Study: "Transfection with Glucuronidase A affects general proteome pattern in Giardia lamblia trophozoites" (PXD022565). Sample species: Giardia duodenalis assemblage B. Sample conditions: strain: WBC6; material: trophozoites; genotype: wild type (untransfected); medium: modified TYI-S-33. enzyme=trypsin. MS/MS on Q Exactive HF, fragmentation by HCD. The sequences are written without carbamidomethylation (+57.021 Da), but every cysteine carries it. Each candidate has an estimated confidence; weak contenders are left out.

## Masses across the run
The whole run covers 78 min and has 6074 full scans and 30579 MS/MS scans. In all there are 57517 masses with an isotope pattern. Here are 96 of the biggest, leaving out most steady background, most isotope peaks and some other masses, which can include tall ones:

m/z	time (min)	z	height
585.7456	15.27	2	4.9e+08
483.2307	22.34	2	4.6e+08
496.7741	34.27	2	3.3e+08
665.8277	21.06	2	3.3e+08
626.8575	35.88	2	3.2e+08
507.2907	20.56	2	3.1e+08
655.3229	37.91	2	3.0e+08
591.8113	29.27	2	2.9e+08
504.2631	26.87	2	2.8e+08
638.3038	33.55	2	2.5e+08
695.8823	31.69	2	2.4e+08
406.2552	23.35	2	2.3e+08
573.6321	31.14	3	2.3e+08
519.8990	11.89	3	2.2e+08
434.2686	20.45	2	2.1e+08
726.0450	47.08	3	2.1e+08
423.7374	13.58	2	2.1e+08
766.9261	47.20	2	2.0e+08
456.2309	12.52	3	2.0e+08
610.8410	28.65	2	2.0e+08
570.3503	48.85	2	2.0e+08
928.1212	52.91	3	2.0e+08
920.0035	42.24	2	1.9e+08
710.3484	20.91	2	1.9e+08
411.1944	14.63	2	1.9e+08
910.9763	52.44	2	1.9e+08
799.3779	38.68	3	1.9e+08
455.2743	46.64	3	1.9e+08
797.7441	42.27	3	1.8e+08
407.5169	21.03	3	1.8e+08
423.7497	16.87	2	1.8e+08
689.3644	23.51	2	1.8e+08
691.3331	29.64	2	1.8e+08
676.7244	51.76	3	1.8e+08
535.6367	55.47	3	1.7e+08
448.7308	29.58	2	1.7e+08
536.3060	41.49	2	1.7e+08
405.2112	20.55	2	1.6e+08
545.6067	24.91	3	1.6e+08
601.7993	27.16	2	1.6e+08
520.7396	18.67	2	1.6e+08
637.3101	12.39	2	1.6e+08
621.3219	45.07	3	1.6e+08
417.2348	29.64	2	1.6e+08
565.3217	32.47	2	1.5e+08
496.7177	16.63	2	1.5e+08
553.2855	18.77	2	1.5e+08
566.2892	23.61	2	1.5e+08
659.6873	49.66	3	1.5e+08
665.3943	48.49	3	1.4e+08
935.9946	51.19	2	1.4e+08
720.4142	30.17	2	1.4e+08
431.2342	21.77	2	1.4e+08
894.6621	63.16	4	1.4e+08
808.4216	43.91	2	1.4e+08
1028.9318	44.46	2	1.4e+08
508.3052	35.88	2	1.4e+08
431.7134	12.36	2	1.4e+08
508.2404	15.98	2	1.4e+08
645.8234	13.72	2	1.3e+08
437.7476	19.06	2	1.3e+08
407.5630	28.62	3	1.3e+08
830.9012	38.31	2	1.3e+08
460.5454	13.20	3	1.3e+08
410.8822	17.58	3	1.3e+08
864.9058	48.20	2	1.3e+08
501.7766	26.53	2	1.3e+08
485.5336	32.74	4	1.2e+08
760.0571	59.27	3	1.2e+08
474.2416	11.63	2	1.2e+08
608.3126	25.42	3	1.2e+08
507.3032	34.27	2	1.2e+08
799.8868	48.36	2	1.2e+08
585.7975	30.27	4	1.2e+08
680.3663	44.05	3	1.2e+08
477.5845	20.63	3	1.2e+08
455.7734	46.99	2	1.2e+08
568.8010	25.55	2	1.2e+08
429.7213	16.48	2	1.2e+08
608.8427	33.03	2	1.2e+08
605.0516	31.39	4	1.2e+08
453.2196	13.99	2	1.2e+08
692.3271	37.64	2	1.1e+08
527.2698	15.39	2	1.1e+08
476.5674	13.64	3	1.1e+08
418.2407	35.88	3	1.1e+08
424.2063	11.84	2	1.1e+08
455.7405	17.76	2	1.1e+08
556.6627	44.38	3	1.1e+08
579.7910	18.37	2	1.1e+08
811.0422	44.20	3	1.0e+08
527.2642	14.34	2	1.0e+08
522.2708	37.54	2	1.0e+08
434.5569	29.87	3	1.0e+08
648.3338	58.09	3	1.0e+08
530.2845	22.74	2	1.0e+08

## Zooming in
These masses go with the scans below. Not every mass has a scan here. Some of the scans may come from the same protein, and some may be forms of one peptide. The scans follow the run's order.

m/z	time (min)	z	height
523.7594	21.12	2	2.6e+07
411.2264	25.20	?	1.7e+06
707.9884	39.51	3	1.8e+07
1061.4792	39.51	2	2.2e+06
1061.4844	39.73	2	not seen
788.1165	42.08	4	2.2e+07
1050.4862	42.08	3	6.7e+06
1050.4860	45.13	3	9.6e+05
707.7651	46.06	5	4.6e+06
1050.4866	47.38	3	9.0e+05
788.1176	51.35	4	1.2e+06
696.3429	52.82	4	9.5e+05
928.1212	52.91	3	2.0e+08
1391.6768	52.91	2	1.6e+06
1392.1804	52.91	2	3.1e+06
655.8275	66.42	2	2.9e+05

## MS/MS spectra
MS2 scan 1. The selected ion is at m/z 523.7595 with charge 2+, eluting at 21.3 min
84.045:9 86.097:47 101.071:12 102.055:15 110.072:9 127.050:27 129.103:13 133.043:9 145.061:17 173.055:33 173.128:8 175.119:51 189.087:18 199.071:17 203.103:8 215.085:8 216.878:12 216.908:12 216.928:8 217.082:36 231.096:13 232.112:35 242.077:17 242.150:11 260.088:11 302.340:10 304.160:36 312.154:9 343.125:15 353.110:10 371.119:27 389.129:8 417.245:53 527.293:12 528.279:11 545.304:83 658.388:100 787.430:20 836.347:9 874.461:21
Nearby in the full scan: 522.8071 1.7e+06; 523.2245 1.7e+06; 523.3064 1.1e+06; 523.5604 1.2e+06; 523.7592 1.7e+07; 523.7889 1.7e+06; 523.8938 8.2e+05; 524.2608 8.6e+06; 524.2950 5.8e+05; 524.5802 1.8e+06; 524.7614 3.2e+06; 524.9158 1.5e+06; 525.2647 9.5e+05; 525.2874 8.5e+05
Possible sequences:
  GDSELQIER (prob. 0.99)
From: Tubulin beta chain (QR46_4886, A0A132NM57)
Marked peaks: 658.388 = y5, 545.304 = y4, 417.245 = y3, 175.119 = y1, 86.097 = immonium L/I, 304.160 = y2, 217.082 = internal-SE, 173.055 = b2, 371.119 = b4-18, 874.461 = y7, 787.430 = y6, 189.087 = internal-SE-28, 242.077 = b3-18, 199.071 = internal-SE-18, 145.061 = a2, 102.055 = immonium E, 101.071 = immonium Q, 527.293 = y4-18, 242.150 = internal-LQ, 260.088 = b3, 528.279 = y4-17, 84.045 = immonium E-18, 389.129 = b4

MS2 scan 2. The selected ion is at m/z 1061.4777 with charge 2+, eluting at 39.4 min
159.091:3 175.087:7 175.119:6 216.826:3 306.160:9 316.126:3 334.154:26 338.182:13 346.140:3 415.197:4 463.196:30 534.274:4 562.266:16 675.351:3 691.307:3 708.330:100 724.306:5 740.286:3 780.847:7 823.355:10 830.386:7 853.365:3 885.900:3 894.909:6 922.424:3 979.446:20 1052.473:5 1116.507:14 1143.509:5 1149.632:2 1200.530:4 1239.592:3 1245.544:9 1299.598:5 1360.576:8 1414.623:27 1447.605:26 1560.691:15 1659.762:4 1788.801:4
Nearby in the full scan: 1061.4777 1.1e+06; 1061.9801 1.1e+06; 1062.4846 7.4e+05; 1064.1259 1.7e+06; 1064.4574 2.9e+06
Possible sequences:
  FWEVISDEHGVDPSGEYR (prob. 0.99)
From: Tubulin beta chain (QR46_4886, A0A132NM57)
Marked peaks: 708.330 = y6, 463.196 = b3, 1414.623 = b12, 1447.605 = y13, 334.154 = b2, 979.446 = y9, 562.266 = b4, 1560.691 = y14, 1116.507 = y10, 338.182 = y2, 823.355 = y7, 306.160 = a2, 1245.544 = y11, 1360.576 = y12, 830.386 = y15^2, 780.847 = y14^2, 894.909 = y16^2, 175.119 = y1, 1052.473 = parent-18^2, 1143.509 = b9, 1299.598 = b11, 724.306 = y13^2, 1788.801 = y16, 415.197 = internal-WEV, 534.274 = a4, 1200.530 = b10, 1659.762 = y15, 675.351 = b5, 316.126 = internal-WE, 922.424 = y8, 885.900 = y16-18^2, 159.091 = immonium W, 691.307 = y6-17

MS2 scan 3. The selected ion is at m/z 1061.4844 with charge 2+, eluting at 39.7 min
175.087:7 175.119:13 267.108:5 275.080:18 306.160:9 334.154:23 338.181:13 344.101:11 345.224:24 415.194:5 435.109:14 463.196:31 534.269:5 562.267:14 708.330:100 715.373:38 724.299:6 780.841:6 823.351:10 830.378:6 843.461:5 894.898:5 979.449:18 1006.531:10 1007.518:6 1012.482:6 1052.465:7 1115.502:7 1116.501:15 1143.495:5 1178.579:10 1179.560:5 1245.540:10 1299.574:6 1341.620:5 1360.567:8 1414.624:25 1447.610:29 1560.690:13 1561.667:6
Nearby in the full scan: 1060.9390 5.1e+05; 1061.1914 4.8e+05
The same precursor as scan 2 and at about the same time. The peaks in common include scan 2's y11, y12, y13, y13^2, y14, y14^2, y15^2 and y16^2.
Possible sequences:
  FWEVISDEHGVDPSGEYR (prob. 0.99)
From: Tubulin beta chain (QR46_4886, A0A132NM57)
Marked peaks: 708.330 = y6, 463.196 = b3, 1447.610 = y13, 1414.624 = b12, 334.154 = b2, 979.449 = y9, 1116.501 = y10, 562.267 = b4, 1560.690 = y14, 175.119 = y1, 338.181 = y2, 1245.540 = y11, 823.351 = y7, 306.160 = a2, 1360.567 = y12, 1052.465 = parent-18^2, 830.378 = y15^2, 780.841 = y14^2, 1299.574 = b11, 724.299 = y13^2, 534.269 = a4, 267.108 = internal-EH, 415.194 = internal-WEV, 894.898 = y16^2, 1143.495 = b9

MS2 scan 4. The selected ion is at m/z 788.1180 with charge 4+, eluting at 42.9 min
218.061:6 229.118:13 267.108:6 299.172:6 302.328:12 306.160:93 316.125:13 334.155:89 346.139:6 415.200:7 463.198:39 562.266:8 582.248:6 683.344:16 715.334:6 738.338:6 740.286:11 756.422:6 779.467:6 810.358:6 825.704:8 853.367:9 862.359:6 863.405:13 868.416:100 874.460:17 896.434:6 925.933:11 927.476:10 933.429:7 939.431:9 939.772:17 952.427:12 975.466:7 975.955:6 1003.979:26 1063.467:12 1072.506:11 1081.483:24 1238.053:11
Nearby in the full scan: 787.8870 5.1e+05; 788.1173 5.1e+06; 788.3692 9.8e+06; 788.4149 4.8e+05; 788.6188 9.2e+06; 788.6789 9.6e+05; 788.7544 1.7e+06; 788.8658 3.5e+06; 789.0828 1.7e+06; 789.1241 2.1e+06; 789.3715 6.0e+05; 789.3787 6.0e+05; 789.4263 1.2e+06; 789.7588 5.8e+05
Compared with scan 3, the neutral mass is about 1027.49 Da heavier. Shared peaks include scan 3's b2, b3 and b4. Moved by the same mass, divided by the ion's charge: that scan's y13^2 to 1238.053 (y22^2 here).
Possible sequences:
  FWEVISDEHGVDPSGEYRGDSELQIER (prob. 0.90)
From: Tubulin beta chain (QR46_4886, A0A132NM57)
Marked peaks: 868.416 = y15^2, 306.160 = a2, 334.155 = b2, 463.198 = b3, 1003.979 = y18^2, 874.460 = y7, 939.772 = y25^3+i, 683.344 = y11^2, 229.118 = internal-EV, 863.405 = y23^3, 1072.506 = y19^2, 925.933 = y16^2, 1238.053 = y22^2, 939.431 = y25^3, 562.266 = b4, 825.704 = y22^3, 415.200 = internal-WEV, 975.466 = y17^2, 267.108 = internal-EH, 896.434 = y24^3, 715.334 = y19^3

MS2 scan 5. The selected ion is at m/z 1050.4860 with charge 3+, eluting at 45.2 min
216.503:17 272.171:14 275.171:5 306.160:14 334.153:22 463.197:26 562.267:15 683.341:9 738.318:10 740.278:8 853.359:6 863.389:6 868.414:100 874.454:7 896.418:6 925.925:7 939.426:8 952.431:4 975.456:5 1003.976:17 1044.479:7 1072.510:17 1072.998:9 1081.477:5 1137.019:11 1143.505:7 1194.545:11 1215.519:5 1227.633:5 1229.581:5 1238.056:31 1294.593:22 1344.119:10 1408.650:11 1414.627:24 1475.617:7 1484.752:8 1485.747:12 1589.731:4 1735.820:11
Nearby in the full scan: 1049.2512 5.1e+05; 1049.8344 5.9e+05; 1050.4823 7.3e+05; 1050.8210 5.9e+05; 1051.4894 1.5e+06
The same neutral mass as scan 4, in a different charge state, but 2 min later. Recurring here: scan 4's y11^2, y15^2, y16^2, y17^2, y18^2, y19^2, y22^2 and y24^3.
Possible sequences:
  FWEVISDEHGVDPSGEYRGDSELQIER (prob. 0.99)
From: Tubulin beta chain (QR46_4886, A0A132NM57)
Marked peaks: 868.414 = y15^2, 1238.056 = y22^2, 463.197 = b3, 1414.627 = b12, 1294.593 = y23^2, 334.153 = b2, 1003.976 = y18^2, 1072.510 = y19^2, 562.267 = b4, 306.160 = a2, 1408.650 = y25^2, 1194.545 = y21^2, 1137.019 = y20^2, 1735.820 = y15, 1344.119 = y24^2, 683.341 = y11^2, 1143.505 = b9, 874.454 = y7, 1044.479 = parent-18^3, 925.925 = y16^2, 896.418 = y24^3, 975.456 = y17^2

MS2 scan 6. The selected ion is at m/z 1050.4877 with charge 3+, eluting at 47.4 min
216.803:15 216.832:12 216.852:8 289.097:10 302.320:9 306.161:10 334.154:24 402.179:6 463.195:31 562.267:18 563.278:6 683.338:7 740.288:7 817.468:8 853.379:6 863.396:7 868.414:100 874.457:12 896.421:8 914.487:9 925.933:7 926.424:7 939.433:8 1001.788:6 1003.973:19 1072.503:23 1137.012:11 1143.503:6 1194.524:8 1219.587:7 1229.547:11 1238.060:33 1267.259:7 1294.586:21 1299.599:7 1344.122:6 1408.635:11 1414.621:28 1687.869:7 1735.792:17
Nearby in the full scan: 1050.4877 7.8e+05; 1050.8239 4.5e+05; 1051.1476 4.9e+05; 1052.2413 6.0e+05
Same neutral mass as scan 4, in a different charge state, but 4 min later. Shared peaks include scan 4's y11^2, y15^2, y16^2, y18^2, y19^2, y22^2, y24^3 and y25^3.
Possible sequences:
  FWEVISDEHGVDPSGEYRGDSELQIER (prob. 0.90)
From: Tubulin beta chain (QR46_4886, A0A132NM57)
Marked peaks: 868.414 = y15^2, 1238.060 = y22^2, 463.195 = b3, 1414.621 = b12, 334.154 = b2, 1072.503 = y19^2, 1294.586 = y23^2, 1003.973 = y18^2, 562.267 = b4, 1735.792 = y15, 874.457 = y7, 1137.012 = y20^2, 1408.635 = y25^2, 1229.547 = y22-17^2, 306.161 = a2, 939.433 = y25^3, 1194.524 = y21^2, 896.421 = y24^3, 683.338 = y11^2, 925.933 = y16^2, 1299.599 = b11, 1344.122 = y24^2, 1143.503 = b9

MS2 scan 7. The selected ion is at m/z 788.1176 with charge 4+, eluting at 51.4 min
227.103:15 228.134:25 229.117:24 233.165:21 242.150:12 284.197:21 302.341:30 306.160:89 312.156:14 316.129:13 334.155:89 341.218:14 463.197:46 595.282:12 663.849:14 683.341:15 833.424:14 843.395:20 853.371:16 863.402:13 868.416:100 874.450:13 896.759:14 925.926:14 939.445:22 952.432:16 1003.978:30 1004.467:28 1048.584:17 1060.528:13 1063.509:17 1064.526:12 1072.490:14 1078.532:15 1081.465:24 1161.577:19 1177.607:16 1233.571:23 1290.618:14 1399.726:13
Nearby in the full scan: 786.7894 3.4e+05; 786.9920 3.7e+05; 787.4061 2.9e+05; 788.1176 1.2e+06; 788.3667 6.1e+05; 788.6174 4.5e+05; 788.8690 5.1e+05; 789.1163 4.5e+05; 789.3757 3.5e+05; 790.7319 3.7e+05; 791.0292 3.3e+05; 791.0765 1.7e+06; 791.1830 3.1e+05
Same neutral mass as scan 6, in a different charge state, but 4 min later. The peaks in common include scan 6's b3, y7, y11^2, y15^2, y16^2, y18^2, y19^2 and y25^3.
Possible sequences:
  FWEVISDEHGVDPSGEYRGDSELQIER (prob. 0.90)
From: Tubulin beta chain (QR46_4886, A0A132NM57)
Marked peaks: 868.416 = y15^2, 306.160 = a2, 334.155 = b2, 463.197 = b3, 1003.978 = y18^2, 229.117 = internal-EV, 939.445 = y25^3, 1063.509 = y19-18^2, 683.341 = y11^2, 925.926 = y16^2, 1072.490 = y19^2, 312.156 = internal-VDP, 316.129 = internal-WE, 874.450 = y7, 863.402 = y23^3, 242.150 = internal-LQ

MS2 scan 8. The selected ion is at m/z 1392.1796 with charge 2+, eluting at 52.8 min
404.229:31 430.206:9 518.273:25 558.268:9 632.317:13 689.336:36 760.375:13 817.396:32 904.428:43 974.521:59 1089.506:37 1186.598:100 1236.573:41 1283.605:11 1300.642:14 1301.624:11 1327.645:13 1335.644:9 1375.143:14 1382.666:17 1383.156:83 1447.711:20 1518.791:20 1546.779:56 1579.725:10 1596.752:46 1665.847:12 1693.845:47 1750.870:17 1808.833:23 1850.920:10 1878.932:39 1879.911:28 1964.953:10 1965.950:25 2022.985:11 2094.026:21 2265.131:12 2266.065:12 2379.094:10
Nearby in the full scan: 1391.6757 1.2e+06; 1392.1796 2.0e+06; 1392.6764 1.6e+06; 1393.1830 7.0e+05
Possible sequences:
  AGPFGQIFRPDNFVFGQSGAGNNWAK selected as M+1 (prob. 0.99)
From: Tubulin beta chain (QR46_4886, A0A132NM57)
Marked peaks: 1186.598 = b11, 1383.156 = parent-17^2, 974.521 = b9, 1546.779 = b14, 1693.845 = b15, 1596.752 = y15, 904.428 = y9, 1236.573 = y12, 1878.932 = b17, 1089.506 = y11, 689.336 = y6, 817.396 = y8, 404.229 = y3, 518.273 = y4, 1965.950 = b18, 1808.833 = y17, 2094.026 = b20, 1447.711 = b13, 1518.791 = a14, 1382.666 = parent-18^2, 1750.870 = b16, 1300.642 = b12, 1327.645 = y24^2, 632.317 = y5, 760.375 = y7, 1665.847 = a15, 1283.605 = b12-17, 2022.985 = b19, 1579.725 = y15-17, 1964.953 = y18, 430.206 = b5, 1335.644 = y13, 558.268 = b6

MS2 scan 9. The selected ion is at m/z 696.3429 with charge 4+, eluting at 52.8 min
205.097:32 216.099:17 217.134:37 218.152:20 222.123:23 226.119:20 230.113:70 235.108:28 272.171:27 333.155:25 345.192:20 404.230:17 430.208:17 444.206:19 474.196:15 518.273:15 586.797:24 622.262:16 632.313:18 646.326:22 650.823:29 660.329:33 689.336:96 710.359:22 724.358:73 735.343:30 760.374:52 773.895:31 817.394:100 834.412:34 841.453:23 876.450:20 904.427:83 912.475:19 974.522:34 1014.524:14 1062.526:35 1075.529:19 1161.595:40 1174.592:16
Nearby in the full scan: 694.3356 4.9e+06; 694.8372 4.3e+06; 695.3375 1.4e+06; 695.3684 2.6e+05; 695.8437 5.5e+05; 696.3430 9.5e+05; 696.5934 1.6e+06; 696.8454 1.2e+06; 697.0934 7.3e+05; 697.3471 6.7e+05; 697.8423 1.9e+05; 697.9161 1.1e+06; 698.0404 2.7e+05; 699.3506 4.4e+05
Possible sequences:
  AGPFGQIFRPDNFVFGQSGAGNNWAK (prob. 0.99)
From: Tubulin beta chain (QR46_4886, A0A132NM57)
Marked peaks: 817.394 = y8, 689.336 = y6, 904.427 = y9, 724.358 = b13^2, 760.374 = y7, 974.522 = b9, 205.097 = internal-FG, 773.895 = b14^2, 650.823 = b12^2, 333.155 = internal-FGQ, 226.119 = b3, 218.152 = y2, 444.206 = y9-17^2, 632.313 = y5, 404.230 = y3, 430.208 = b5, 216.099 = internal-QS, 474.196 = internal-PDNF, 518.273 = y4
Probable second peptide in the scan: TQVDIVLECTGR (2+, m/z 695.86): 230.113 = b2, 622.262 = y5, 735.343 = y6, 834.412 = y7, 1062.526 = y9, 1161.595 = y10

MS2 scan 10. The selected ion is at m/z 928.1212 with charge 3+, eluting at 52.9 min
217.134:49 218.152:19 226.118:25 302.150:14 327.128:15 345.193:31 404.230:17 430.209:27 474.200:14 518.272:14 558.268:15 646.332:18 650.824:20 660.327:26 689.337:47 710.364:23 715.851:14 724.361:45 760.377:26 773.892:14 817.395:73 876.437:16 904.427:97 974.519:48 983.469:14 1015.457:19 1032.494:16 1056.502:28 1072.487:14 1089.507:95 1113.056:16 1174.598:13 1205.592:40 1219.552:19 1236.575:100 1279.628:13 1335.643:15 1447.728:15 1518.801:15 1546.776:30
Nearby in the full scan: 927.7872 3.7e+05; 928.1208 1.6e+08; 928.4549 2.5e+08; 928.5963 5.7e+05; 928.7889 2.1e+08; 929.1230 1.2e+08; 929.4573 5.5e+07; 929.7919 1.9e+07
The same neutral mass as scan 9, in a different charge state and at about the same time. Shared peaks include scan 9's b14^2, y2, y3, y4, y6, y7, y8 and y9.
Possible sequences:
  AGPFGQIFRPDNFVFGQSGAGNNWAK (prob. 0.99)
From: Tubulin beta chain (QR46_4886, A0A132NM57)
Marked peaks: 1236.575 = y12, 904.427 = y9, 1089.507 = y11, 817.395 = y8, 974.519 = b9, 689.337 = y6, 724.361 = b13^2, 1205.592 = y22^2, 1546.776 = b14, 1056.502 = y19^2, 430.209 = b5, 760.377 = y7, 226.118 = b3, 650.824 = b12^2, 1015.457 = y10-17, 218.152 = y2, 1219.552 = y12-17, 404.230 = y3, 1113.056 = y20^2, 1032.494 = y10, 1447.728 = b13, 327.128 = internal-PDN, 1335.643 = y13, 558.268 = b6, 773.892 = b14^2, 1072.487 = y11-17, 518.272 = y4, 715.851 = b13-17^2, 302.150 = internal-GPF, 474.200 = internal-PDNF

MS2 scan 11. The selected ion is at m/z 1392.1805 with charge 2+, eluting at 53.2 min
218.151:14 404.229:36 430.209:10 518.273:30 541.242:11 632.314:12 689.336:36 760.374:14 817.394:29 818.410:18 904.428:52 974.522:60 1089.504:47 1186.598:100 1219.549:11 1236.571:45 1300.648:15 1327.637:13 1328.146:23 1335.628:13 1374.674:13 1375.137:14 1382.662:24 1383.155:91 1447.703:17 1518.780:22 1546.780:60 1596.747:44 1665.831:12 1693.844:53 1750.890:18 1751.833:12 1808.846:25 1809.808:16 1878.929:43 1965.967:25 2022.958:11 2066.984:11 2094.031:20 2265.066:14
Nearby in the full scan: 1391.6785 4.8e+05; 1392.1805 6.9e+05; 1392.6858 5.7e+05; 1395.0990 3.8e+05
Possible sequences:
  AGPFGQIFRPDNFVFGQSGAGNNWAK selected as M+1 (prob. 0.99)
From: Tubulin beta chain (QR46_4886, A0A132NM57)
Marked peaks: 1186.598 = b11, 1383.155 = parent-17^2, 974.522 = b9, 1546.780 = b14, 1693.844 = b15, 904.428 = y9, 1089.504 = y11, 1236.571 = y12, 1596.747 = y15, 1878.929 = b17, 689.336 = y6, 404.229 = y3, 518.273 = y4, 817.394 = y8, 1808.846 = y17, 1965.967 = b18, 1382.662 = parent-18^2, 1328.146 = y24^2+i, 1518.780 = a14, 2094.031 = b20, 818.410 = b8, 1750.890 = b16, 1447.703 = b13, 1300.648 = b12, 760.374 = y7, 2265.066 = b22, 218.151 = y2, 1335.628 = y13, 1327.637 = y24^2, 632.314 = y5, 1219.549 = y12-17, 541.242 = b6-17, 2022.958 = b19, 430.209 = b5

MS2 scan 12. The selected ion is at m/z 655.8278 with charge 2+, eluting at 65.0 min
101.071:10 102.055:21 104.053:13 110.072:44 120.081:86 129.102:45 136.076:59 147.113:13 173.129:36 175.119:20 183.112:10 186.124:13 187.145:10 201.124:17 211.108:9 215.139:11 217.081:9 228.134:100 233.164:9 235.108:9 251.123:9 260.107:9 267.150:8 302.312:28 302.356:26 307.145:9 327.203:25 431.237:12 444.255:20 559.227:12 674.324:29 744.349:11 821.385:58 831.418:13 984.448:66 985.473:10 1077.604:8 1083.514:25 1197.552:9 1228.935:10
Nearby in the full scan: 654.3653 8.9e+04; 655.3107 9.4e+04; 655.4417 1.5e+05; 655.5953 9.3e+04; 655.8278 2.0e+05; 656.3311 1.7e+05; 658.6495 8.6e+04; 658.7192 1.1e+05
Possible sequences:
  INVYFNEAAGGR (prob. 0.99)
From: Tubulin beta chain (QR46_4886, A0A132NM57)
Marked peaks: 228.134 = b2, 120.081 = immonium F, 984.448 = y9, 136.076 = immonium Y, 821.385 = y8, 674.324 = y7, 1083.514 = y10, 327.203 = b3, 102.055 = immonium E, 175.119 = y1, 431.237 = y5, 211.108 = b2-17, 1197.552 = y11

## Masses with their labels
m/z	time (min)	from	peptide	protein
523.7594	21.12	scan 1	GDSELQIER	Tubulin beta chain (A0A132NM57)
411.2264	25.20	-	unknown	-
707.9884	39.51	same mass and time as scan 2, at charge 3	FWEVISDEHGVDPSGEYR	Tubulin beta chain (A0A132NM57)
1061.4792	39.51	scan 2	FWEVISDEHGVDPSGEYR	Tubulin beta chain (A0A132NM57)
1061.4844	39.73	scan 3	FWEVISDEHGVDPSGEYR	Tubulin beta chain (A0A132NM57)
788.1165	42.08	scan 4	FWEVISDEHGVDPSGEYRGDSELQIER	Tubulin beta chain (A0A132NM57)
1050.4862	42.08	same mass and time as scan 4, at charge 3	FWEVISDEHGVDPSGEYRGDSELQIER	Tubulin beta chain (A0A132NM57)
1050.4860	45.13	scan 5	FWEVISDEHGVDPSGEYRGDSELQIER	Tubulin beta chain (A0A132NM57)
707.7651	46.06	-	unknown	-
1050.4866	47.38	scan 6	FWEVISDEHGVDPSGEYRGDSELQIER	Tubulin beta chain (A0A132NM57)
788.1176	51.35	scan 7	FWEVISDEHGVDPSGEYRGDSELQIER	Tubulin beta chain (A0A132NM57)
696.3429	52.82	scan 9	AGPFGQIFRPDNFVFGQSGAGNNWAK	Tubulin beta chain (A0A132NM57)
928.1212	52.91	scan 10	AGPFGQIFRPDNFVFGQSGAGNNWAK	Tubulin beta chain (A0A132NM57)
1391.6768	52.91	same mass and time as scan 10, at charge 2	AGPFGQIFRPDNFVFGQSGAGNNWAK	Tubulin beta chain (A0A132NM57)
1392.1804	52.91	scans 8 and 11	AGPFGQIFRPDNFVFGQSGAGNNWAK selected as M+1	Tubulin beta chain (A0A132NM57)
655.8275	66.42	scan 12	INVYFNEAAGGR	Tubulin beta chain (A0A132NM57)

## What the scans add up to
- Scans 1, 2, 3, 4, 5, 6, 7, 8, 9, 10, 11 and 12: 5 peptides of Tubulin beta chain (QR46_4886, A0A132NM57). These scans cover residues 20-58 and 78-103 of its 447 residues.